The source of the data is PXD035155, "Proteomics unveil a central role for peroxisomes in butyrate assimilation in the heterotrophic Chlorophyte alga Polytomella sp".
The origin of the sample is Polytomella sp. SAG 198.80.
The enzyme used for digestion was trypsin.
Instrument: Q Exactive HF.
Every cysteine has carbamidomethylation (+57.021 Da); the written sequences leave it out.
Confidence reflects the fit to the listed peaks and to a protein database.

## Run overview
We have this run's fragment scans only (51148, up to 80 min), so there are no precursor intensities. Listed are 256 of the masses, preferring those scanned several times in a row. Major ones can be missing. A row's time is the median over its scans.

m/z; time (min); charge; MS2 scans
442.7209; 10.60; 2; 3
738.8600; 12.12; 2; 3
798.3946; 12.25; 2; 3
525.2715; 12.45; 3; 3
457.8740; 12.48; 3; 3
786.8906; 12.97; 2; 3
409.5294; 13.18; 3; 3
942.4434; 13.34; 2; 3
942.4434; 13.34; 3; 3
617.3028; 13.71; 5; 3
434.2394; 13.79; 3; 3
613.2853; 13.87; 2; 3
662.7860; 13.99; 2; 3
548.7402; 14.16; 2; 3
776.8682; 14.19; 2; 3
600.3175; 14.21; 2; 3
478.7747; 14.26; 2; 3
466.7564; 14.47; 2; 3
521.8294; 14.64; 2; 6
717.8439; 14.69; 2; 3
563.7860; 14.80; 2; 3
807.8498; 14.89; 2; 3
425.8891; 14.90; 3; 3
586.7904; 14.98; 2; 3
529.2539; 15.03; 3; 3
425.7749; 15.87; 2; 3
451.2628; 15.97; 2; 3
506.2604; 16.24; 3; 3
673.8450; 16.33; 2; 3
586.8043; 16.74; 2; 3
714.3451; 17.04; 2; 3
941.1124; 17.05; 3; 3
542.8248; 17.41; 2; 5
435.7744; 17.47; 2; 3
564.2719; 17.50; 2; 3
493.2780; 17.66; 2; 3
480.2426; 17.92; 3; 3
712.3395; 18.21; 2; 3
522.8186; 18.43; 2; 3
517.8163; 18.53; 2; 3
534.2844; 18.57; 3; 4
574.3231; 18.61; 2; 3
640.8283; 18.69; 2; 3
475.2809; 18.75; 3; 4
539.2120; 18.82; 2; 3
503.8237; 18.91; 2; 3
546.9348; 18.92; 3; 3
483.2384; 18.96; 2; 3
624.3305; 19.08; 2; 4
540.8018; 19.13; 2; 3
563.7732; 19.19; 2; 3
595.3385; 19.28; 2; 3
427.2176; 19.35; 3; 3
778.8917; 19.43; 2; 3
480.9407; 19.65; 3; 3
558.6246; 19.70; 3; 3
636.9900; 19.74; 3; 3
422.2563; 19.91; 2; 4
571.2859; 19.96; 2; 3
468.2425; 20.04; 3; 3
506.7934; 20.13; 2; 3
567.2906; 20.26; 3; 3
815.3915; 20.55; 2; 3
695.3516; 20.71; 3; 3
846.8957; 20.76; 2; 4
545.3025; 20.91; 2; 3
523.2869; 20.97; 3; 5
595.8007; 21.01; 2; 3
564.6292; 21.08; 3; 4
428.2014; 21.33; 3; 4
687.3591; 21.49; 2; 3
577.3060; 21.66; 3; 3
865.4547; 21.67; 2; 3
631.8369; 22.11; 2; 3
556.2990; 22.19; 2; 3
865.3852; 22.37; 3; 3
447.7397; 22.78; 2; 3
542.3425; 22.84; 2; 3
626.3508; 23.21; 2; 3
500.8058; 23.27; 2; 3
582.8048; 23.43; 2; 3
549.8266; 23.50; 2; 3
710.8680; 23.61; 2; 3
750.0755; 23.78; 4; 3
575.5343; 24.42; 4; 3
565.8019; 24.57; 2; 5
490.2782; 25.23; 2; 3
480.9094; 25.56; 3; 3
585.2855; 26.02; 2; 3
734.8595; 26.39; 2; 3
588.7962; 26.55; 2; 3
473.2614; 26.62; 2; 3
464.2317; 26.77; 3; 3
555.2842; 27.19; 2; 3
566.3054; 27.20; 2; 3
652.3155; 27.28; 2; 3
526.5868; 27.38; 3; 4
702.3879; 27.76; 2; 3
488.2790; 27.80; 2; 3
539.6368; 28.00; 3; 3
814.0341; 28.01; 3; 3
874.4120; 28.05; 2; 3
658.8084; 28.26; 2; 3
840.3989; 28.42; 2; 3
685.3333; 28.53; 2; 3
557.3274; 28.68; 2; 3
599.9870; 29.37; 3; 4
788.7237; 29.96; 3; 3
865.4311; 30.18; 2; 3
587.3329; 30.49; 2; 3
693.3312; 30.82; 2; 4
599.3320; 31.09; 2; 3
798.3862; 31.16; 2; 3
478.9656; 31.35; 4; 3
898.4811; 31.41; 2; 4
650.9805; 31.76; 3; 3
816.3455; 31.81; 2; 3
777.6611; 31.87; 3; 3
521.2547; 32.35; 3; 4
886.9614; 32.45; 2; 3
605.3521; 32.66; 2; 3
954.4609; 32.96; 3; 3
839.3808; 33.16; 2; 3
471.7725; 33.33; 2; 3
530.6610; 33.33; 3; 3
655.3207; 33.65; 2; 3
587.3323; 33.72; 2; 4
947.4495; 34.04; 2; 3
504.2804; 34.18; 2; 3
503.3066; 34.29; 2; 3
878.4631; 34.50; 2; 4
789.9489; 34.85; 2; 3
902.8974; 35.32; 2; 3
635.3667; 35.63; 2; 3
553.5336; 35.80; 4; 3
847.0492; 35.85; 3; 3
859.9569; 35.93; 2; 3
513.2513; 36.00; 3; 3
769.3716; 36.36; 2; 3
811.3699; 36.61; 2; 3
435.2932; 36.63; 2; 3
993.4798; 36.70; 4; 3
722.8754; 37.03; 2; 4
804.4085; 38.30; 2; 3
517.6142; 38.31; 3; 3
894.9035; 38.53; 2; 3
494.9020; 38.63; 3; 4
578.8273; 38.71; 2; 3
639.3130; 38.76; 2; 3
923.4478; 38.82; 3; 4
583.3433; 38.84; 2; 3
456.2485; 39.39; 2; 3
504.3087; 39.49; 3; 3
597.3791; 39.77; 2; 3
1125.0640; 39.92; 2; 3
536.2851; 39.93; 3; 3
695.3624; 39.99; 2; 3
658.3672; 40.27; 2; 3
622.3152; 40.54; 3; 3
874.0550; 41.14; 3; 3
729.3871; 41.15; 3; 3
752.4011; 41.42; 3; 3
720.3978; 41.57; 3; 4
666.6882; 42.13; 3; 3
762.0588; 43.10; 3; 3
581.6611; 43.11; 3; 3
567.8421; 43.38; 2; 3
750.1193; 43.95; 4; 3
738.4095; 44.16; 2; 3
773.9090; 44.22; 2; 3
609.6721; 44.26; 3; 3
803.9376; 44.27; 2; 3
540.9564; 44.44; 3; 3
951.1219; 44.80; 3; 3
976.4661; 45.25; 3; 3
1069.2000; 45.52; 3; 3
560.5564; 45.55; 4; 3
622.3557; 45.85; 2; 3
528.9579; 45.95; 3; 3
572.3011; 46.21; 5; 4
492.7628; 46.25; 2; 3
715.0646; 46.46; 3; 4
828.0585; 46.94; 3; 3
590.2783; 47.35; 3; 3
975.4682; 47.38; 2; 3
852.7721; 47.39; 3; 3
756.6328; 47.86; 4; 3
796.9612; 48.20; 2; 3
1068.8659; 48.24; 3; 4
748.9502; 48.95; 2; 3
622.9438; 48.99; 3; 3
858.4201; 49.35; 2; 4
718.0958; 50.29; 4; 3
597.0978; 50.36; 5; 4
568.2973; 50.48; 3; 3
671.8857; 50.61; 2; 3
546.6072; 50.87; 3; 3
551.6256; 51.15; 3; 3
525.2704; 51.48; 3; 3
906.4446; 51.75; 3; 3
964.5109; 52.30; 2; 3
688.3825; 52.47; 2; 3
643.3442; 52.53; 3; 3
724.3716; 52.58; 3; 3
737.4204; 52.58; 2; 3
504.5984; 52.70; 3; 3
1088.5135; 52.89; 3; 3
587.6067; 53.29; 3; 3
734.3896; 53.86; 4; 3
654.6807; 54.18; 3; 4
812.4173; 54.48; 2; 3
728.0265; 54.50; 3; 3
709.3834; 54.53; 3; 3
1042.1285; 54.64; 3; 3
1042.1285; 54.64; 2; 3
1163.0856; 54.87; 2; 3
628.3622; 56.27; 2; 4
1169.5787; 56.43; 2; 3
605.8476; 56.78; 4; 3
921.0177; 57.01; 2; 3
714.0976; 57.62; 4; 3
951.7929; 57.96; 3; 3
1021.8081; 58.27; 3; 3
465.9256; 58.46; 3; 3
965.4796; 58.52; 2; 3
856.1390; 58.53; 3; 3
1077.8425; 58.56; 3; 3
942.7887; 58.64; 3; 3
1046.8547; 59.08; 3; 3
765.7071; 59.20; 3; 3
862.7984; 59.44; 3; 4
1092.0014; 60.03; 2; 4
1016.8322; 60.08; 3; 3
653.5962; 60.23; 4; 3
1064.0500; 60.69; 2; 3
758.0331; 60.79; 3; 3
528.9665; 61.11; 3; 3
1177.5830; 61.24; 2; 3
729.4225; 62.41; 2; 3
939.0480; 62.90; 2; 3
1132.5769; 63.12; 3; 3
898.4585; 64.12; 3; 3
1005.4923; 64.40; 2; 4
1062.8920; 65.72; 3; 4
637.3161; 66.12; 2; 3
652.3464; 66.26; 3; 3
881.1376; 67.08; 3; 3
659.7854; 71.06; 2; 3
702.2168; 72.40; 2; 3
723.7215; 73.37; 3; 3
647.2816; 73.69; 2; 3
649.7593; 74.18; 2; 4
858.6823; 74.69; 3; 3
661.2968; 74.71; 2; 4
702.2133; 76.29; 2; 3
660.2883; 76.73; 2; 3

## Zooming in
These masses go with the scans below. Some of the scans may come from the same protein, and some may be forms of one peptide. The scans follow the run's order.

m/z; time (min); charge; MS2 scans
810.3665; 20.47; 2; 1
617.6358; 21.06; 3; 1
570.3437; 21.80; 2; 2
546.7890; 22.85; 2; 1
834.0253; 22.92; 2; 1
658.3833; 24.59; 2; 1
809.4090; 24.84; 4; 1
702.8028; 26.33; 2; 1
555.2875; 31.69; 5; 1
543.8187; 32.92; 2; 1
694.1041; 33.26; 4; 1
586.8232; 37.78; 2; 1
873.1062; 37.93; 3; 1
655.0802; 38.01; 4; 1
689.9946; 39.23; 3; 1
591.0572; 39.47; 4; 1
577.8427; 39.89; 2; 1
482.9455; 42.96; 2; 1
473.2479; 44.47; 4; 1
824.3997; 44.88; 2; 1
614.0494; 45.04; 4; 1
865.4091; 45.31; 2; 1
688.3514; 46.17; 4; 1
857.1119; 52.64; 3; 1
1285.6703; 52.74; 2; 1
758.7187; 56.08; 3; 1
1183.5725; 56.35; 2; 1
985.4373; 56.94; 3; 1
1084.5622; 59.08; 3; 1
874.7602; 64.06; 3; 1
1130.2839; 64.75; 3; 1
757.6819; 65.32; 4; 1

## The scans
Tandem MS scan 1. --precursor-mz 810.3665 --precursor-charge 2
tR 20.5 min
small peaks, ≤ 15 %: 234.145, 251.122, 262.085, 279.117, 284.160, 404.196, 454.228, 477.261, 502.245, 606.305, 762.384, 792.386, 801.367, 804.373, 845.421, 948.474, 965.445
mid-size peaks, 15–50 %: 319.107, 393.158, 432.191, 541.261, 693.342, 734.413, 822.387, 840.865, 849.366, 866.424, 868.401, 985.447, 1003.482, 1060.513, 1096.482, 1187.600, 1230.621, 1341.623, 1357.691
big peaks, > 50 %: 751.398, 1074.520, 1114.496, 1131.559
Best candidate: MFNIEYESEDKSK
Estimated confidence: high, 99%
Source protein: proline--tRNA ligase (PPAR00522_LOCUS13605, A0A7S0V630, Polytomella parva)
Matched peaks: {"y2": 234.145, "a2": 251.122, "b2": 279.117, "b3": 393.158, "y4": 477.261, "y5": 606.305, "y6": 693.342, "parent-H2O 2+": 801.367, "y7-H2O": 804.373, "y7": 822.387, "y8": 985.447, "y9-H2O": 1096.482, "y9": 1114.496, "y11": 1341.623}

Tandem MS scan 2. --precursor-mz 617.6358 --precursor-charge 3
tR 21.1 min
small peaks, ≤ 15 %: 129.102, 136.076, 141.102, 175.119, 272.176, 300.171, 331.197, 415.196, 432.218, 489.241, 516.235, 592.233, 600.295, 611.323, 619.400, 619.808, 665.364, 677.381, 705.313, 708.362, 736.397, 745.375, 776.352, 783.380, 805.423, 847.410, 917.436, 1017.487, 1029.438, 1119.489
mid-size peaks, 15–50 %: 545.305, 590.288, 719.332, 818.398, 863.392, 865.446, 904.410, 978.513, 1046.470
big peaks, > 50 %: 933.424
Best candidate: KLPYDEGENPYIAADR
Estimated confidence: fairly high, 90%
Source protein: PFU domain-containing protein (PPAR00522_LOCUS20632, A0A7S0VIL6, Polytomella parva)
Matched peaks: {"immonium Y": 136.076, "y1": 175.119, "y4-NH3": 415.196, "y4": 432.218, "y9-NH3 2+": 516.235, "y5": 545.305, "b5-NH3": 600.295, "y6": 708.362, "y7": 805.423, "b9-NH3": 1029.438, "b9": 1046.470}

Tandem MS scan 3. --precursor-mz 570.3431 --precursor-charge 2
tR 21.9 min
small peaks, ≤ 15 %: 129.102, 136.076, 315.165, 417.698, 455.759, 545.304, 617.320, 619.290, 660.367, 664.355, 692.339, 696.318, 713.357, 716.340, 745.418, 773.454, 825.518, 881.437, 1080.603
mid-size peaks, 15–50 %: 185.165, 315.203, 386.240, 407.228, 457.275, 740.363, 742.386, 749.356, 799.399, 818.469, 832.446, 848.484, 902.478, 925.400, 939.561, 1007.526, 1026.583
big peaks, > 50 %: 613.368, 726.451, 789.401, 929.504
Best candidate: ISNVLGVAAPAK
Estimated confidence: high, 99%
Source protein: Uncharacterized protein (PPAR00522_LOCUS16785, A0A7S0VE56, Polytomella parva)
Matched peaks: {"y1-H2O": 129.102, "b3": 315.165, "y3": 315.203, "y4": 386.240, "y5": 457.275, "y7": 613.368, "y8": 726.451, "y9": 825.518, "y10": 939.561, "y11": 1026.583}

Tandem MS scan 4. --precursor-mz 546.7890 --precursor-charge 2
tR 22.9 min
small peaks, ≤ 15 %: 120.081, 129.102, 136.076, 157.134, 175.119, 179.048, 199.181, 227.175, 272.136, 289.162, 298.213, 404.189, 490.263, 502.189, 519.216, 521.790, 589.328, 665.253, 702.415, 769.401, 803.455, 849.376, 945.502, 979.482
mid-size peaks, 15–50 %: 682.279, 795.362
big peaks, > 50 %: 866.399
Best candidate: LIALYDDNR
Estimated confidence: high, 99%
Source protein: Transketolase (PPAR00522_LOCUS13317, A0A7S0V5K1, Polytomella parva)
Matched peaks: {"immonium Y": 136.076, "y1": 175.119, "a2": 199.181, "b2": 227.175, "y2-NH3": 272.136, "y2": 289.162, "b3": 298.213, "y3": 404.189, "y4-NH3": 502.189, "y4": 519.216, "y5-NH3": 665.253, "y5": 682.279, "y6": 795.362, "y7-NH3": 849.376, "y7": 866.399, "y8": 979.482}

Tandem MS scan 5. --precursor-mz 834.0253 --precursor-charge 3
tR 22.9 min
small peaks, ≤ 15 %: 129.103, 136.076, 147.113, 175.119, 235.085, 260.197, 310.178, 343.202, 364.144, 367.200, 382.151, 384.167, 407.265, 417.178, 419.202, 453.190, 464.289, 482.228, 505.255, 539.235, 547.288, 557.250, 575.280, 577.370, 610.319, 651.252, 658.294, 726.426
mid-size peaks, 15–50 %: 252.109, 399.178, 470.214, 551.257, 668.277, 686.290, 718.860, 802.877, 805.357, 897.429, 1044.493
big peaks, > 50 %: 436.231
Best candidate: none found

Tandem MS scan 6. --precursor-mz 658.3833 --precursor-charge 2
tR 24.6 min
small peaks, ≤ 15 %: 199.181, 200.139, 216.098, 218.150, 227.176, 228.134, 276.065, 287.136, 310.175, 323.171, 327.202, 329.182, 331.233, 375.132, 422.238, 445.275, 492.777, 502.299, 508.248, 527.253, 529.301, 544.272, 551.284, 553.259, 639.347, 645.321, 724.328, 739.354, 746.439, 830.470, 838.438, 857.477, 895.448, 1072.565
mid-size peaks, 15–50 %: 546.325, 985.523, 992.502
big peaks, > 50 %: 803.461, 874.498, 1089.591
Best candidate: LISQAGSLTNLAK
Estimated confidence: high, 99%
Source protein: Nucleolar protein 56 (PPAR00522_LOCUS3301, A0A7S0YB79, Polytomella parva)
Matched peaks: {"a2": 199.181, "y2-H2O": 200.139, "int(SQ)": 216.098, "y2": 218.150, "b2": 227.176, "int(NL)": 228.134, "int(SQA)": 287.136, "int(ISQ)": 329.182, "y3": 331.233, "y4": 445.275, "y10-H2O 2+": 492.777, "y5-NH3": 529.301, "y5": 546.325, "b7-H2O": 639.347, "y7": 746.439, "y8": 803.461, "y9-NH3": 857.477, "y9": 874.498, "b10": 985.523, "y11-NH3": 1072.565, "y11": 1089.591}

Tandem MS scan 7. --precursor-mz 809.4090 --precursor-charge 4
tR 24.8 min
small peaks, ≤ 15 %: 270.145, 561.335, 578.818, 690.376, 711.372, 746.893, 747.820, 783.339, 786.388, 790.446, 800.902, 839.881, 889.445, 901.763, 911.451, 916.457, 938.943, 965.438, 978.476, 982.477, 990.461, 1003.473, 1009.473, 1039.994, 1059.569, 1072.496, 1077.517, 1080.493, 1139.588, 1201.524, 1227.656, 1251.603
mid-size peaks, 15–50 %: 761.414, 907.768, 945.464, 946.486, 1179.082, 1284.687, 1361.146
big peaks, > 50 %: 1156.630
Best candidate: VSTLIGYGSPNKADSHDAHGAPLGQAEATLTR
Estimated confidence: fairly high, 90%
Source protein: Transketolase (PPAR00522_LOCUS13317, A0A7S0V5K1, Polytomella parva)
Matched peaks: {"b3-H2O": 270.145, "y5": 561.335, "y11 2+": 578.818, "y6": 690.376, "y14 2+": 711.372, "y15 2+": 746.893, "y7": 761.414, "y23 3+": 786.388, "y27 3+": 907.768, "y18 2+": 916.457, "y28 3+": 945.464, "y9": 946.486, "b21 2+": 1039.994, "y10": 1059.569, "y11": 1156.630, "y23 2+": 1179.082, "y12": 1227.656, "y13": 1284.687, "y27 2+": 1361.146}

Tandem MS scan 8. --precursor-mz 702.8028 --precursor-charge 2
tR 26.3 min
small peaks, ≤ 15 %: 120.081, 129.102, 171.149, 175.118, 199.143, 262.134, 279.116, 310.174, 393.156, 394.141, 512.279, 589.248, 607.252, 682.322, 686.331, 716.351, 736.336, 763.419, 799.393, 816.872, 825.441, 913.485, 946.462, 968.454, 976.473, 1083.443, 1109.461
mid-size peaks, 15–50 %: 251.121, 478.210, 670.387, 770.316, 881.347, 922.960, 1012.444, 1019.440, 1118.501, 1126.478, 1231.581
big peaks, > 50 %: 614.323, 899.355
Compared with scan 1, this peptide measures about 215.13 Da lighter. The peaks in common include that scan's b2 and b3. Moved by the same mass: scan 1's y4 to 262.134 (y2 here), y6 to 478.210 (y4 here), y7 to 607.252 (y5 here), y8 to 770.316 (y6 here), y9 to 899.355 (y7 here).
Best candidate: MFNIEYESEDK
Estimated confidence: high, 99%
Source protein: proline--tRNA ligase (PPAR00522_LOCUS13605, A0A7S0V630, Polytomella parva)
Matched peaks: {"immonium F": 120.081, "y1-H2O": 129.102, "a2": 251.121, "y2": 262.134, "b2": 279.116, "b3": 393.156, "y4": 478.210, "y5-H2O": 589.248, "y5": 607.252, "y6": 770.316, "y7-H2O": 881.347, "y7": 899.355, "y8": 1012.444, "y9-NH3": 1109.461, "y9": 1126.478}

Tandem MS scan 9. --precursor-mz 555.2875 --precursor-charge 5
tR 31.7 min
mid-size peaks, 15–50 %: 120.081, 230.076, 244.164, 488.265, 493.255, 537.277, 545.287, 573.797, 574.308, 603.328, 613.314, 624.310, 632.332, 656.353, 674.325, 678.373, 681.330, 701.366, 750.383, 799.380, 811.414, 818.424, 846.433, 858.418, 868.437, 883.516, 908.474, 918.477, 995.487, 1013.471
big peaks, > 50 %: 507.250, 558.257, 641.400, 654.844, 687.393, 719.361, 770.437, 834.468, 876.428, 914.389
Best candidate: RYEALGWHVLTVSNGNTDIDSIRR
Estimated confidence: fairly high, 90%
Source protein: Transketolase (PPAR00522_LOCUS13317, A0A7S0V5K1, Polytomella parva)
Matched peaks: {"y8 2+": 488.265, "b8 2+": 507.250, "y9 2+": 545.287, "y10 2+": 573.797, "b11-H2O 2+": 654.844, "y22 3+": 818.424, "b7-H2O": 858.418, "b7": 876.428, "b8-H2O": 995.487}

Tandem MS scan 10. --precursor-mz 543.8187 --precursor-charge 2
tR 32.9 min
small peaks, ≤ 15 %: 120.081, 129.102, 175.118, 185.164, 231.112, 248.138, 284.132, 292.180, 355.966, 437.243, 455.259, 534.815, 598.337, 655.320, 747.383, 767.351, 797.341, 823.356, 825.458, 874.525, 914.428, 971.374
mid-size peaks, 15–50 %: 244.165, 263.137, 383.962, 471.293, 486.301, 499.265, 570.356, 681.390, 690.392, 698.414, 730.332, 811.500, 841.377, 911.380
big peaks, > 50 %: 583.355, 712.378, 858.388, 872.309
Best candidate: QFLQVNLPK
Estimated confidence: high, 99%
Source protein: Nucleolar protein 56 (PPAR00522_LOCUS3301, A0A7S0YB79, Polytomella parva)
Matched peaks: {"immonium F": 120.081, "y1-H2O": 129.102, "y2": 244.165, "a2": 248.138, "int(LQVN)": 455.259, "y4": 471.293, "b4-H2O": 499.265, "parent-H2O 2+": 534.815, "y5": 570.356, "b5-H2O": 598.337, "y6-NH3": 681.390, "y6": 698.414, "b6-H2O": 712.378, "y7": 811.500, "b7-H2O": 825.458}

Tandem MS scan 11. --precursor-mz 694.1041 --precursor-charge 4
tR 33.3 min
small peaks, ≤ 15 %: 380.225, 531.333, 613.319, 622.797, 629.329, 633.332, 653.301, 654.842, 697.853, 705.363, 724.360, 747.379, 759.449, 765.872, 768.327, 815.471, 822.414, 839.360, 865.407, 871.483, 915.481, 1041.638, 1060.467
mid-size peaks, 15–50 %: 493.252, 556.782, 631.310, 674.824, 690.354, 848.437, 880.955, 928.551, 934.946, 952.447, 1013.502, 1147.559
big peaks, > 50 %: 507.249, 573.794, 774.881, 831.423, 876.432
Relative to scan 9, the neutral mass is about 0.99 Da heavier. Shared peaks include that scan's b7, b8 2+ and y10 2+.
Best candidate: RYEALGWHVLTVSN[Deamidated]GNTDIDSIRR
Estimated confidence: high, 98%
Source protein: Transketolase (PPAR00522_LOCUS13317, A0A7S0V5K1, Polytomella parva)
Matched peaks: {"y6 2+": 380.225, "b8 2+": 507.249, "y4": 531.333, "b9 2+": 556.782, "y10 2+": 573.794, "b10 2+": 613.319, "y11-NH3 2+": 622.797, "y5-NH3": 629.329, "y11 2+": 631.310, "b5": 633.332, "b11-H2O 2+": 654.842, "y12 2+": 674.824, "b6": 690.354, "y13 2+": 724.360, "y6": 759.449, "y14-H2O 2+": 765.872, "y14 2+": 774.881, "y15-H2O 2+": 822.414, "y15 2+": 831.423, "a7": 848.437, "b7": 876.432, "y16 2+": 880.955, "b8": 1013.502}

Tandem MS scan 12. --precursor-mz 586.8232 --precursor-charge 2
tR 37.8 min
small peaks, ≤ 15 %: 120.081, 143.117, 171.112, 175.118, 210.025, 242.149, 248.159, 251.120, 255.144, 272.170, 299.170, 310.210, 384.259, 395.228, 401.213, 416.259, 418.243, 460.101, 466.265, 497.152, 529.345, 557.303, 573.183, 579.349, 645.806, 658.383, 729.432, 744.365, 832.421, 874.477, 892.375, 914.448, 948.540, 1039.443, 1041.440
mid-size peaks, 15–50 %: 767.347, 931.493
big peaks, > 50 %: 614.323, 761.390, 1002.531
Best candidate: GIAGLFGGVEPR
Estimated confidence: high, 99%
Source protein: Mitochondrial carrier protein (PPAR00522_LOCUS22736, A0A7S0VRJ7, Polytomella parva)
Matched peaks: {"immonium F": 120.081, "a2": 143.117, "b2": 171.112, "y1": 175.118, "b3": 242.149, "y2-NH3": 255.144, "y2": 272.170, "b4": 299.170, "y3": 401.213, "y5": 557.303, "y6": 614.323, "y7-NH3": 744.365, "y7": 761.390, "y8": 874.477, "y9": 931.493, "y10": 1002.531}

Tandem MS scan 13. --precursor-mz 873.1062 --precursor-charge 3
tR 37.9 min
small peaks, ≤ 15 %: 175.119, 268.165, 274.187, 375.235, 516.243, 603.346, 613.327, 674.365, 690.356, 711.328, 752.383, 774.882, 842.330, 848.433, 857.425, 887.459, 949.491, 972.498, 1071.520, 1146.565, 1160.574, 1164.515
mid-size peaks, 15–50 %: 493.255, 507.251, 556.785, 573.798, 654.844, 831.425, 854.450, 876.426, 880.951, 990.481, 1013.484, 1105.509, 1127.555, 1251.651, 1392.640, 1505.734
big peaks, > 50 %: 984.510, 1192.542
Compared with scan 11, the neutral mass is about 156.09 Da lighter. Recurring here: scan 11's b6, b7, b8, b8 2+, b9 2+ and b10 2+. Shifted by that mass: that scan's y4 to 375.235 (y3 here), y6 to 603.346 (y5 here).
Best candidate: RYEALGWHVLTVSN[Deamidated]GNTDIDSIR
Estimated confidence: high, 99%
Source protein: Transketolase (PPAR00522_LOCUS13317, A0A7S0V5K1, Polytomella parva)
Matched peaks: {"y1": 175.119, "y3": 375.235, "b8 2+": 507.251, "b9 2+": 556.785, "y5": 603.346, "b10 2+": 613.327, "b11-H2O 2+": 654.844, "b6": 690.356, "b7": 876.426, "y9": 990.481, "b8": 1013.484, "y10": 1105.509, "y11": 1192.542, "y14": 1505.734}

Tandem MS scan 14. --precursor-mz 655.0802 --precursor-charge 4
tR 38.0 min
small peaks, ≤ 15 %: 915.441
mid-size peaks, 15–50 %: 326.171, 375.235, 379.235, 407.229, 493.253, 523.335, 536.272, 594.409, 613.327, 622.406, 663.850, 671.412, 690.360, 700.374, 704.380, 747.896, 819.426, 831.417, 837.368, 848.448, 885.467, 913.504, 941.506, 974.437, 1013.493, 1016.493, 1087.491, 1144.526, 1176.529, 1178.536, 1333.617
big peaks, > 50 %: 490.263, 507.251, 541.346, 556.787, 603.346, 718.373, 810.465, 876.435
Same neutral mass as scan 13, at another charge and at about the same time. The peaks in common include scan 13's b6, b7, b8, b8 2+, b9 2+, b10 2+, y3 and y5.
Best candidate: RYEALGWHVLTVSN[Deamidated]GNTDIDSIR
Estimated confidence: medium, 70%
Next best: RYEALGWHVLTVSNGN[Deamidated]TDIDSIR [very low, 10%]; RYEALGWHVLTVSNGNTDIDSIR with an M+1 precursor [very low, 5%]
Source protein: Transketolase (PPAR00522_LOCUS13317, A0A7S0V5K1, Polytomella parva)
Matched peaks (first sequence): {"y3": 375.235, "y4": 490.263, "b8 2+": 507.251, "b9 2+": 556.787, "y5": 603.346, "b10 2+": 613.327, "b11 2+": 663.850, "b6": 690.360, "b12-H2O 2+": 704.380, "y6": 718.373, "b13-H2O 2+": 747.896, "y7": 819.426, "b7": 876.435, "b8": 1013.493}

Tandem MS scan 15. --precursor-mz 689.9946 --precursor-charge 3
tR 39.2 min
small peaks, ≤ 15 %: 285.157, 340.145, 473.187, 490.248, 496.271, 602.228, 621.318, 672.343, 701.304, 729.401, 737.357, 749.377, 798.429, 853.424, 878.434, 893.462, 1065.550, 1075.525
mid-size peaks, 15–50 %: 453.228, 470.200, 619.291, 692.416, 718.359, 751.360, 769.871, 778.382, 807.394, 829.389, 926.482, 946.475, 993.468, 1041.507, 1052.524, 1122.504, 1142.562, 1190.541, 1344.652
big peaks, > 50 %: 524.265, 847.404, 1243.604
Best candidate: HMALAPWADEVEVEEDVK
Estimated confidence: high, 99%
Source protein: proline--tRNA ligase (PPAR00522_LOCUS13605, A0A7S0V630, Polytomella parva)
Matched peaks: {"b3": 340.145, "b4": 453.228, "int(PWAD)": 470.200, "int(DEVE)": 473.187, "y4": 490.248, "a5": 496.271, "b5": 524.265, "y5": 619.291, "b6": 621.318, "y6": 718.359, "b7": 807.394, "y7-H2O": 829.389, "y7": 847.404, "b8": 878.434, "y8": 946.475, "b9": 993.468, "y9": 1075.525, "b10": 1122.504, "y10": 1190.541}

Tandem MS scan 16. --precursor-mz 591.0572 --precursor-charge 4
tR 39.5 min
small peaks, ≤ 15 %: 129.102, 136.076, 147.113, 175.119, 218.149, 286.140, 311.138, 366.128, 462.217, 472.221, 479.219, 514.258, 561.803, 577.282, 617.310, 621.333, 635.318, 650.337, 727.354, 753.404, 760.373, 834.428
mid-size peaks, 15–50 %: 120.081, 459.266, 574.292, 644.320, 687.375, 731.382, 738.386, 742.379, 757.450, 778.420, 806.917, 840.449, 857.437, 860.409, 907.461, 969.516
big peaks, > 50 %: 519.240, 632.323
Best candidate: DKGTLSEEKLGELTEVLGDEAK
Estimated confidence: fairly high, 90%
Source protein: Nucleolar protein 56 (PPAR00522_LOCUS3301, A0A7S0YB79, Polytomella parva)
Matched peaks: {"y1-H2O": 129.102, "y1": 147.113, "y2": 218.149, "int(LGD)": 286.140, "y4": 462.217, "y5": 519.240, "y6": 632.323, "b12-H2O 2+": 635.318, "b12 2+": 644.320, "y7": 731.382, "b14-H2O 2+": 742.379}

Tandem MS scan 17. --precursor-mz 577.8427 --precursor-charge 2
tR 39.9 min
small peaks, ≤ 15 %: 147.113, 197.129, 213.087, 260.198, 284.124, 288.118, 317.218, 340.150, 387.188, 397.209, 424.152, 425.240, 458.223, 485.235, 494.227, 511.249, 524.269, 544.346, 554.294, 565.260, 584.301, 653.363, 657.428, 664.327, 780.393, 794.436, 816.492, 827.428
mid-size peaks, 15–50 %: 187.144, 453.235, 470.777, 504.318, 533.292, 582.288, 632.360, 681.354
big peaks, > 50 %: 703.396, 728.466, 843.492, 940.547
Best candidate: TLPDALNAVLK
Estimated confidence: high, 99%
Source protein: Mitochondrial carrier protein (PPAR00522_LOCUS22736, A0A7S0VRJ7, Polytomella parva)
Matched peaks: {"y1": 147.113, "a2": 187.144, "b2-H2O": 197.129, "int(PD)": 213.087, "y2": 260.198, "int(PDA)": 284.124, "int(LPDA)": 397.209, "y9 2+": 470.777, "int(PDALN)": 511.249, "y5": 544.346, "int(PDALNA)": 582.288, "y6": 657.428, "y7": 728.466, "y8": 843.492, "y9": 940.547}

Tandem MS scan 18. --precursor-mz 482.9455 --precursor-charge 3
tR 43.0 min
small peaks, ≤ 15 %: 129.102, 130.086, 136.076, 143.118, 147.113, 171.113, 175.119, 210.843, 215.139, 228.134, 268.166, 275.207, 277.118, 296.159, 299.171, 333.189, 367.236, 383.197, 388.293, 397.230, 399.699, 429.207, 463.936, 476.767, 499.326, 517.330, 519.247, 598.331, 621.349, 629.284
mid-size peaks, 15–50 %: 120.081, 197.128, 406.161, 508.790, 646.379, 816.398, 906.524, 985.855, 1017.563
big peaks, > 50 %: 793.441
Best candidate: ELAVQIFEELKK
Estimated confidence: high, 99%
Source protein: ATP-dependent RNA helicase (PPAR00522_LOCUS11585, A0A7S0V261, Polytomella parva)
Matched peaks: {"immonium F": 120.081, "y1-H2O": 129.102, "y1-NH3": 130.086, "int(AV-CO)": 143.118, "y1": 147.113, "int(AV)": 171.113, "a2": 215.139, "int(VQ)": 228.134, "y2": 275.207, "int(FE)": 277.118, "b3-H2O": 296.159, "int(AVQ)": 299.171, "y3": 388.293, "y6 2+": 397.230, "int(FEE)": 406.161, "y4-H2O": 499.326, "y8-H2O 2+": 508.790, "y4": 517.330, "int(IFEE)": 519.247, "y5": 646.379, "y6": 793.441, "y7": 906.524, "y8-NH3": 1017.563}

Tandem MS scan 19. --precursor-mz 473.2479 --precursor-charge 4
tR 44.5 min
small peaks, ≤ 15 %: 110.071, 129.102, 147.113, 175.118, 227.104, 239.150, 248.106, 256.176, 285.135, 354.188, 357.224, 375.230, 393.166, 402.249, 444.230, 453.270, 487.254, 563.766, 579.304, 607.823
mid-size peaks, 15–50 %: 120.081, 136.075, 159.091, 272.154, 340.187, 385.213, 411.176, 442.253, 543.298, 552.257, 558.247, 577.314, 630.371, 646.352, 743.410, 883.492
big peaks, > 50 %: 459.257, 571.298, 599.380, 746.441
Best candidate: VREWYSWHFPELIK
Estimated confidence: high, 99%
Source protein: Nucleolar protein 56 (PPAR00522_LOCUS3301, A0A7S0YB79, Polytomella parva)
Matched peaks: {"immonium H": 110.071, "b2-NH3 2+": 120.081, "y1-H2O": 129.102, "immonium Y": 136.075, "y1": 147.113, "immonium W": 159.091, "int(PE)": 227.104, "b2-NH3": 239.150, "b2": 256.176, "int(HF)": 285.135, "int(PEL)": 340.187, "a3": 357.224, "b3": 385.213, "int(SWH-H2O)": 393.166, "int(SWH)": 411.176, "y7 2+": 442.253, "int(PELI)": 453.270, "int(FPEL)": 487.254, "a4": 543.298, "int(SWHF)": 558.247, "b8-H2O 2+": 563.766, "b4": 571.298, "y5": 599.380, "y6": 746.441, "y7": 883.492}

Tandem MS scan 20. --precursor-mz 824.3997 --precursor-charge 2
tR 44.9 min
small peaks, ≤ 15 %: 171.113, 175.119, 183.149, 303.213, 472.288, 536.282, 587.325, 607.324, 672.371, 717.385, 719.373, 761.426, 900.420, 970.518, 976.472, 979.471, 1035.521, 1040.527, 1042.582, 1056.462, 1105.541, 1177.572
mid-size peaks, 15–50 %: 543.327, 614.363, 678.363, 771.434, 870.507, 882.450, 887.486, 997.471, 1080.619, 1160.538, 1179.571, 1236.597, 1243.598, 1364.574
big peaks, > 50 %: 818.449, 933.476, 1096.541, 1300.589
Best candidate: GLLGM[Oxidation]YDGFAATLM[Oxidation]R
Estimated confidence: high, 99%
Source protein: Mitochondrial carrier protein (PPAR00522_LOCUS22736, A0A7S0VRJ7, Polytomella parva)
Matched peaks: {"b2": 171.113, "y1": 175.119, "y4-CH4SO": 472.288, "y4": 536.282, "y5-CH4SO": 543.327, "y5": 607.324, "y6-CH4SO": 614.363, "y6": 678.363, "y7-CH4SO": 761.426, "y8-CH4SO": 818.449, "y8": 882.450, "y9-CH4SO": 933.476, "y9-H2O": 979.471, "y9": 997.471, "y10-CH4SO": 1096.541, "y10": 1160.538, "y12-CH4SO": 1300.589}

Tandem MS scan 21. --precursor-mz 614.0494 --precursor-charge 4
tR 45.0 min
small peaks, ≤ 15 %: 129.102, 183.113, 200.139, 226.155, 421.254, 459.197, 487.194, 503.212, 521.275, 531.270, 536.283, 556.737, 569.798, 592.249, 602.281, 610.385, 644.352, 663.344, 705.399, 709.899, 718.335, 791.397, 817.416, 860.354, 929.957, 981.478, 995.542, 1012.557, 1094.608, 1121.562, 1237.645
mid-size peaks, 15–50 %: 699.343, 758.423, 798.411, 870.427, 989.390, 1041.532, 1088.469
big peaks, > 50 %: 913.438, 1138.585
Best candidate: NLGYEHPEFEVPKDVYDVFR
Estimated confidence: fairly high, 90%
Source protein: Transketolase (PPAR00522_LOCUS13317, A0A7S0V5K1, Polytomella parva)
Matched peaks: {"a2": 200.139, "int(PK)": 226.155, "y3": 421.254, "int(GYEH)": 487.194, "int(PEFE)": 503.212, "y8 2+": 521.275, "y4": 536.283, "y9 2+": 569.798, "int(PEFEV)": 602.281, "y5": 699.343, "int(PKDVYD)": 718.335, "y6": 798.411, "y14 2+": 870.427, "y7": 913.438, "y15-H2O 2+": 929.957, "y8": 1041.532, "y9-NH3": 1121.562, "y9": 1138.585, "y10": 1237.645}

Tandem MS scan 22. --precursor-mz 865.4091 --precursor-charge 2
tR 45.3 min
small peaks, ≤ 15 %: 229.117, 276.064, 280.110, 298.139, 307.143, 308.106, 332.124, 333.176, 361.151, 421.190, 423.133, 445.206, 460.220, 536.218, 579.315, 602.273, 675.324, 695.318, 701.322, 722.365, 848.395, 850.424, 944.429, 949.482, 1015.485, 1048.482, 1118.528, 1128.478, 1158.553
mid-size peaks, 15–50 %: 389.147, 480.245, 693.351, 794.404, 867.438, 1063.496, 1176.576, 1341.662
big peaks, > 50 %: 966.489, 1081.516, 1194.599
Best candidate: LDCFLDTATNVFGEK
Estimated confidence: high, 99%
Source protein: Nucleolar protein 56 (PPAR00522_LOCUS3301, A0A7S0YB79, Polytomella parva)
Matched peaks: {"b2": 229.117, "int(DC)": 276.064, "int(CF-CO)": 280.110, "int(CF)": 308.106, "y3": 333.176, "a3": 361.151, "b3": 389.147, "int(CFL)": 421.190, "int(DCF)": 423.133, "y4": 480.245, "b4": 536.218, "y5": 579.315, "y6": 693.351, "y7": 794.404, "y9": 966.489, "y10-H2O": 1063.496, "y10": 1081.516, "y11": 1194.599, "y12": 1341.662}

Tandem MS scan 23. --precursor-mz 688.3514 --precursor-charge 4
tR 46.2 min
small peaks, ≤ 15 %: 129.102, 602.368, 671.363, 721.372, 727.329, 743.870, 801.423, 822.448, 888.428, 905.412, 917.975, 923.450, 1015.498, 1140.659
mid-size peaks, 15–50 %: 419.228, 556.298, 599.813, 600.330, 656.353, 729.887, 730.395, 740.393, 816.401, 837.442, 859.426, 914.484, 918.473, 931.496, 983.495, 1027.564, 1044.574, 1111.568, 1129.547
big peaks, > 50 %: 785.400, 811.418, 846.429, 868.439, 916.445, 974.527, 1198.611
Best candidate: LKDVEAEMVNYFLSHKDEASVGLR
Estimated confidence: high, 99%
Source protein: Uncharacterized protein (PPAR00522_LOCUS16785, A0A7S0VE56, Polytomella parva)
Matched peaks: {"y10 2+": 556.298, "y11 2+": 599.813, "y6": 602.368, "b6": 656.353, "y13-NH3 2+": 721.372, "y13 2+": 729.887, "y13 2+ M+1": 730.395, "b7": 785.400, "y14 2+": 811.418, "y8": 846.429, "b23 3+": 859.426, "y15 2+": 868.439, "b8": 916.445, "y16 2+": 917.975, "y16 2+ M+1": 918.473, "y9": 974.527, "y17 2+": 983.495, "b9": 1015.498, "y10": 1111.568, "b10": 1129.547, "y11": 1198.611}

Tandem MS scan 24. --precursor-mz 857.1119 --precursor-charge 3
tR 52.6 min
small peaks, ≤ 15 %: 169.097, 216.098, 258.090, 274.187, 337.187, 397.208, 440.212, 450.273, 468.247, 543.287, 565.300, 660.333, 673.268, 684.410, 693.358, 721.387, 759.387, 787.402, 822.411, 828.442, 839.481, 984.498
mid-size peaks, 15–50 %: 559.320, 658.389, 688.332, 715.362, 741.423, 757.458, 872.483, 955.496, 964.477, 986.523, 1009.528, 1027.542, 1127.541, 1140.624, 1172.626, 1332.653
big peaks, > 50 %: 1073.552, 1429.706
Best candidate: LGSIIQEATNIPCVSNDVVGEVVR
Estimated confidence: high, 99%
Source protein: Nucleolar protein 56 (PPAR00522_LOCUS3301, A0A7S0YB79, Polytomella parva)
Matched peaks: {"int(TN)": 216.098, "int(PC)": 258.090, "y2": 274.187, "y5": 559.320, "y6": 658.389, "y13 2+": 715.362, "y7": 757.458, "y8": 872.483, "y9": 986.523, "b10-H2O": 1009.528, "b10": 1027.542, "y10": 1073.552, "b11": 1140.624, "y11": 1172.626, "y12": 1332.653, "y13": 1429.706}

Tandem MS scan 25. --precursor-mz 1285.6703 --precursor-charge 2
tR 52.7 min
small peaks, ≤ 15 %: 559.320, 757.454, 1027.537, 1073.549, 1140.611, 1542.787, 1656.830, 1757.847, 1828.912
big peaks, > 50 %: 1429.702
Best candidate: LGSIIQEATNIPCVSNDVVGEVVR with an M+1 precursor
Estimated confidence: fairly high, 90%
Source protein: Nucleolar protein 56 (PPAR00522_LOCUS3301, A0A7S0YB79, Polytomella parva)
Matched peaks: {"y5": 559.320, "y7": 757.454, "b10": 1027.537, "y10": 1073.549, "b11": 1140.611, "y13": 1429.702, "y14": 1542.787, "y15": 1656.830, "y17": 1828.912}

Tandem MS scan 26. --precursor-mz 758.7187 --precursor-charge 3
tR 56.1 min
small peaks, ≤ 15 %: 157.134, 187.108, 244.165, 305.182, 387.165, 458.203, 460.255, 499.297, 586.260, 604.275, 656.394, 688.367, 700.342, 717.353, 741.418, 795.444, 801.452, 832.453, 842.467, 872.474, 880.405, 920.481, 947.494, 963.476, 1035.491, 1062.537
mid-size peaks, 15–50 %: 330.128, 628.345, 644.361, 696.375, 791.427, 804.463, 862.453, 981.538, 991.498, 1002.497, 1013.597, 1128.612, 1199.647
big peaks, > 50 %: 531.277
Best candidate: EQFAGALYTTTVEAFIPETGK with an M+1 precursor
Estimated confidence: fairly high, 90%
Source protein: proline--tRNA ligase (PPAR00522_LOCUS13605, A0A7S0V630, Polytomella parva)
Matched peaks: {"y2-NH3": 187.108, "y3": 305.182, "b3-H2O": 387.165, "b4-H2O": 458.203, "y5": 531.277, "b6-H2O": 586.260, "b6": 604.275, "y6": 644.361, "y13-H2O 2+": 688.367, "b7-NH3": 700.342, "b7": 717.353, "y7": 791.427, "y8": 862.453, "b8": 880.405, "b9-H2O": 963.476, "y9": 991.498}

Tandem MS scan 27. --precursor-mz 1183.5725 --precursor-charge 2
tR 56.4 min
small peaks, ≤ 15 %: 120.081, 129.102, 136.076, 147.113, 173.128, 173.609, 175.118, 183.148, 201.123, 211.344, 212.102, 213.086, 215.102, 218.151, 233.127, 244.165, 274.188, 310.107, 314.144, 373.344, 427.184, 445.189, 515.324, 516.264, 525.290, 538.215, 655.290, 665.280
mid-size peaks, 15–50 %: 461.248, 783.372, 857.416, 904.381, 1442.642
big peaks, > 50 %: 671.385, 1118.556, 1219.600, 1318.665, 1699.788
Best candidate: SLEDVETCLVTGNFEPIGWAK with an M+1 precursor
Estimated confidence: fairly high, 90%
Source protein: Uncharacterized protein (PPAR00522_LOCUS16785, A0A7S0VE56, Polytomella parva)
Matched peaks: {"immonium F": 120.081, "y1-H2O": 129.102, "y1": 147.113, "a2": 173.128, "b2": 201.123, "int(DV)": 215.102, "y2": 218.151, "b4-H2O": 427.184, "b4": 445.189, "y4": 461.248, "b6-H2O": 655.290, "y6": 671.385, "y10": 1118.556, "y11": 1219.600, "y12": 1318.665}

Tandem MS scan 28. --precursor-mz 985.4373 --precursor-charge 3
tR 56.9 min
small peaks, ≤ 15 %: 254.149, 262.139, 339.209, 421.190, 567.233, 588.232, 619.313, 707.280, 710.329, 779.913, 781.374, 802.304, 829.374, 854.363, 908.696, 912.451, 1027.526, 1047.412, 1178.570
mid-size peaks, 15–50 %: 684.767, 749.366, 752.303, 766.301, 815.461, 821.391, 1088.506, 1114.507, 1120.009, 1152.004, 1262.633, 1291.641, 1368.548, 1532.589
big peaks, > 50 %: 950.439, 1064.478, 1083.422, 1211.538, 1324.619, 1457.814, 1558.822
Best candidate: SGHPGMPMGCAPMGYVLFNEAMNFNPK
Estimated confidence: fairly high, 90%
Source protein: Transketolase (PPAR00522_LOCUS13317, A0A7S0V5K1, Polytomella parva)
Matched peaks: {"b6": 567.233, "y5": 619.313, "b14 2+": 684.767, "b15 2+": 766.301, "y7": 821.391, "y8": 950.439, "y9": 1064.478, "b11": 1083.422, "y10": 1211.538, "y11": 1324.619, "b14": 1368.548}

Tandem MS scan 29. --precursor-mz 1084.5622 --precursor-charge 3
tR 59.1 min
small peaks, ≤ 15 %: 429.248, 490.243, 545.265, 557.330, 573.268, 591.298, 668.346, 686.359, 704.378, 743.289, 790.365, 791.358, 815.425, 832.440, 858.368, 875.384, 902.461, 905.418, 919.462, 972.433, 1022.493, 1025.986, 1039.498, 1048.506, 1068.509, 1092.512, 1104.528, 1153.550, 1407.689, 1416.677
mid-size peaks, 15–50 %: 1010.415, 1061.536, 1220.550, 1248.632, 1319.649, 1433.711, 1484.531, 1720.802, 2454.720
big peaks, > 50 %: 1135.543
Best candidate: LIAFKPFSSAADSLEQINAISESQLTDDLK
Estimated confidence: fairly high, 90%
Source protein: Nucleolar protein 56 (PPAR00522_LOCUS3301, A0A7S0YB79, Polytomella parva)
Matched peaks: {"y4": 490.243, "y5": 591.298, "b13 2+": 668.346, "y6-H2O": 686.359, "y6": 704.378, "y7-NH3": 815.425, "y7": 832.440, "y16 2+": 902.461, "y8": 919.462, "y9": 1048.506, "y10": 1135.543, "y11": 1248.632, "y12": 1319.649, "y13-NH3": 1416.677, "y13": 1433.711}

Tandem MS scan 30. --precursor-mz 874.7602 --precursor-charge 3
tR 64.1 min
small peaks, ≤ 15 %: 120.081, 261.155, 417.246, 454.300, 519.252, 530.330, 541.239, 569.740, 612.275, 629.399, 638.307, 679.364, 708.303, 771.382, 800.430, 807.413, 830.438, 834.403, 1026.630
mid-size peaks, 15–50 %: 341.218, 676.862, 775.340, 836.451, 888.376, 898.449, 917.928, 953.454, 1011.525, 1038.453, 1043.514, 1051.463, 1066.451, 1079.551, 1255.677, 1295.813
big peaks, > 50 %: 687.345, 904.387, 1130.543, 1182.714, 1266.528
Best candidate: YPQEWAEFSQLISNELPAGWEK
Estimated confidence: fairly high, 90%
Source protein: Transketolase (PPAR00522_LOCUS13317, A0A7S0V5K1, Polytomella parva)
Matched peaks: {"immonium F": 120.081, "y4": 519.252, "int(PQEW)": 541.239, "int(PQEWA)": 612.275, "y6": 687.345, "b6": 775.340, "y7": 800.430, "b7": 904.387, "y9": 1043.514, "b8": 1051.463, "y10": 1130.543, "b10": 1266.528}

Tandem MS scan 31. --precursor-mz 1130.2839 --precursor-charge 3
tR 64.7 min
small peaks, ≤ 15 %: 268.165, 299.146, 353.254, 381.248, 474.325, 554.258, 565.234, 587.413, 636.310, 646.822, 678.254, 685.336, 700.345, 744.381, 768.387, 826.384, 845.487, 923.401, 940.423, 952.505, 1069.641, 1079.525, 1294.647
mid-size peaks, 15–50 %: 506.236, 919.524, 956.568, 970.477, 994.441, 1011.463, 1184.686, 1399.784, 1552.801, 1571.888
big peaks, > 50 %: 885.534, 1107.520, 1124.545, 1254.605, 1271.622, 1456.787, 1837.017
Best candidate: QHSQTMLNALFPALPGLIGGSADLAPSNLTLLK
Estimated confidence: fairly high, 90%
Source protein: Transketolase (PPAR00522_LOCUS13317, A0A7S0V5K1, Polytomella parva)
Matched peaks: {"int(LPG)": 268.165, "int(LPGL)": 381.248, "y4": 474.325, "b9 2+": 506.236, "b10-NH3 2+": 554.258, "b5-NH3": 565.234, "y5": 587.413, "b11 2+": 636.310, "b14-NH3 2+": 768.387, "b7": 826.384, "y8": 885.534, "b8-NH3": 923.401, "b8": 940.423, "y9": 956.568, "b9-NH3": 994.441, "b9": 1011.463, "y10": 1069.641, "b10-NH3": 1107.520, "b10": 1124.545, "y11": 1184.686, "b11-NH3": 1254.605, "b11": 1271.622, "y14": 1399.784, "y15": 1456.787, "b14": 1552.801, "y19": 1837.017}

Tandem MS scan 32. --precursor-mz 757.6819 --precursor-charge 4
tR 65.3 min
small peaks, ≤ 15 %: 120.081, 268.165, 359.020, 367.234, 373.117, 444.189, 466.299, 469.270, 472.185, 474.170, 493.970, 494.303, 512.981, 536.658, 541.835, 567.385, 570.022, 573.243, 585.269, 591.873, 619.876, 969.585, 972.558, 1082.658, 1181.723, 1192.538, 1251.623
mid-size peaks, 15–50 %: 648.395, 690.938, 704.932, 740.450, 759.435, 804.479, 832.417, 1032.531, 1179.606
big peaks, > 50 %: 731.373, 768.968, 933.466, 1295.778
Best candidate: APVVVVGHPLLVGGIAGAVAAFVTTPCDVLK
Estimated confidence: high, 99%
Source protein: Mitochondrial carrier protein (PPAR00522_LOCUS22736, A0A7S0VRJ7, Polytomella parva)
Matched peaks: {"immonium F": 120.081, "b3": 268.165, "b4": 367.234, "int(PCD)": 373.117, "b5": 466.299, "int(PCDV)": 472.185, "b11 2+": 541.835, "int(PCDVL)": 585.269, "b13 2+": 619.876, "b14 2+": 648.395, "b15 2+": 704.932, "y6": 731.373, "b16 2+": 740.450, "b8": 759.435, "b17 2+": 768.968, "b18 2+": 804.479, "y7": 832.417, "y8": 933.466, "b10": 969.585, "y9": 1032.531, "b11": 1082.658, "y10": 1179.606, "b12": 1181.723, "b14": 1295.778}

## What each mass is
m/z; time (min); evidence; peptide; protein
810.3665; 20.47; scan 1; MFNIEYESEDKSK; proline--tRNA ligase (A0A7S0V630)
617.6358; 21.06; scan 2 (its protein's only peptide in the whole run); KLPYDEGENPYIAADR; PFU domain-containing protein (A0A7S0VIL6) (rests on one peptide)
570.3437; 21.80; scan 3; ISNVLGVAAPAK; Uncharacterized protein (A0A7S0VE56)
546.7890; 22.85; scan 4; LIALYDDNR; Transketolase (A0A7S0V5K1)
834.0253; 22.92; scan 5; unknown; -
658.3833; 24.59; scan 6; LISQAGSLTNLAK; Nucleolar protein 56 (A0A7S0YB79)
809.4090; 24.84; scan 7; VSTLIGYGSPNKADSHDAHGAPLGQAEATLTR; Transketolase (A0A7S0V5K1)
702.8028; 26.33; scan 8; MFNIEYESEDK; proline--tRNA ligase (A0A7S0V630)
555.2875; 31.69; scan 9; RYEALGWHVLTVSNGNTDIDSIRR; Transketolase (A0A7S0V5K1)
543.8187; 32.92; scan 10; QFLQVNLPK; Nucleolar protein 56 (A0A7S0YB79)
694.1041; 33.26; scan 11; RYEALGWHVLTVSN[Deamidated]GNTDIDSIRR; Transketolase (A0A7S0V5K1)
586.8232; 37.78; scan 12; GIAGLFGGVEPR; Mitochondrial carrier protein (A0A7S0VRJ7)
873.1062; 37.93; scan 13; RYEALGWHVLTVSN[Deamidated]GNTDIDSIR; Transketolase (A0A7S0V5K1)
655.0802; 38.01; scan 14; RYEALGWHVLTVSN[Deamidated]GNTDIDSIR (uncertain); Transketolase (A0A7S0V5K1)
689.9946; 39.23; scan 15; HMALAPWADEVEVEEDVK; proline--tRNA ligase (A0A7S0V630)
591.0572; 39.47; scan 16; DKGTLSEEKLGELTEVLGDEAK; Nucleolar protein 56 (A0A7S0YB79)
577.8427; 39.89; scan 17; TLPDALNAVLK; Mitochondrial carrier protein (A0A7S0VRJ7)
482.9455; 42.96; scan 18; ELAVQIFEELKK; ATP-dependent RNA helicase (A0A7S0V261)
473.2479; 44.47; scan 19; VREWYSWHFPELIK; Nucleolar protein 56 (A0A7S0YB79)
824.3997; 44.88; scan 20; GLLGM[Oxidation]YDGFAATLM[Oxidation]R; Mitochondrial carrier protein (A0A7S0VRJ7)
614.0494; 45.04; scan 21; NLGYEHPEFEVPKDVYDVFR; Transketolase (A0A7S0V5K1)
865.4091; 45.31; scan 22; LDCFLDTATNVFGEK; Nucleolar protein 56 (A0A7S0YB79)
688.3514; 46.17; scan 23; LKDVEAEMVNYFLSHKDEASVGLR; Uncharacterized protein (A0A7S0VE56)
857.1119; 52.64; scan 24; LGSIIQEATNIPCVSNDVVGEVVR; Nucleolar protein 56 (A0A7S0YB79)
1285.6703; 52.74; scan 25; LGSIIQEATNIPCVSNDVVGEVVR with an M+1 precursor; Nucleolar protein 56 (A0A7S0YB79)
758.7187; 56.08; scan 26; EQFAGALYTTTVEAFIPETGK with an M+1 precursor; proline--tRNA ligase (A0A7S0V630)
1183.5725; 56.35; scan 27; SLEDVETCLVTGNFEPIGWAK with an M+1 precursor; Uncharacterized protein (A0A7S0VE56)
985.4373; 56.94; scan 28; SGHPGMPMGCAPMGYVLFNEAMNFNPK; Transketolase (A0A7S0V5K1)
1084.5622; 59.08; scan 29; LIAFKPFSSAADSLEQINAISESQLTDDLK; Nucleolar protein 56 (A0A7S0YB79)
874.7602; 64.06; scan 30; YPQEWAEFSQLISNELPAGWEK; Transketolase (A0A7S0V5K1)
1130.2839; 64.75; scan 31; QHSQTMLNALFPALPGLIGGSADLAPSNLTLLK; Transketolase (A0A7S0V5K1)
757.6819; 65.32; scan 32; APVVVVGHPLLVGGIAGAVAAFVTTPCDVLK; Mitochondrial carrier protein (A0A7S0VRJ7)

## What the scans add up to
- Scans 1, 8, 15 and 26: 4 peptides of proline--tRNA ligase (PPAR00522_LOCUS13605, A0A7S0V630, Polytomella parva). These scans cover residues 260-280, 297-309 and 484-501 of its 547 residues.
- Scans 3, 23 and 27: 3 peptides of Uncharacterized protein (PPAR00522_LOCUS16785, A0A7S0VE56, Polytomella parva). These scans cover residues 117-140, 154-174 and 282-293 of its 295 residues.
- Scans 4, 7, 9, 11, 13, 14, 21, 28, 30 and 31: 8 peptides of Transketolase (PPAR00522_LOCUS13317, A0A7S0V5K1, Polytomella parva). These scans cover residues 77-103, 233-241, 259-282, 299-330, 332-351, 375-396 and 412-444 of its 510 residues.
- Scans 6, 10, 16, 19, 22, 24, 25 and 29: 7 peptides of Nucleolar protein 56 (PPAR00522_LOCUS3301, A0A7S0YB79, Polytomella parva). These scans cover residues 47-85, 103-126, 192-205, 222-243, 311-323 and 385-399 of its 478 residues.
- Scans 12, 17, 20 and 32: 4 peptides of Mitochondrial carrier protein (PPAR00522_LOCUS22736, A0A7S0VRJ7, Polytomella parva). These scans cover residues 48-62, 95-125, 135-145 and 148-159 of its 198 residues.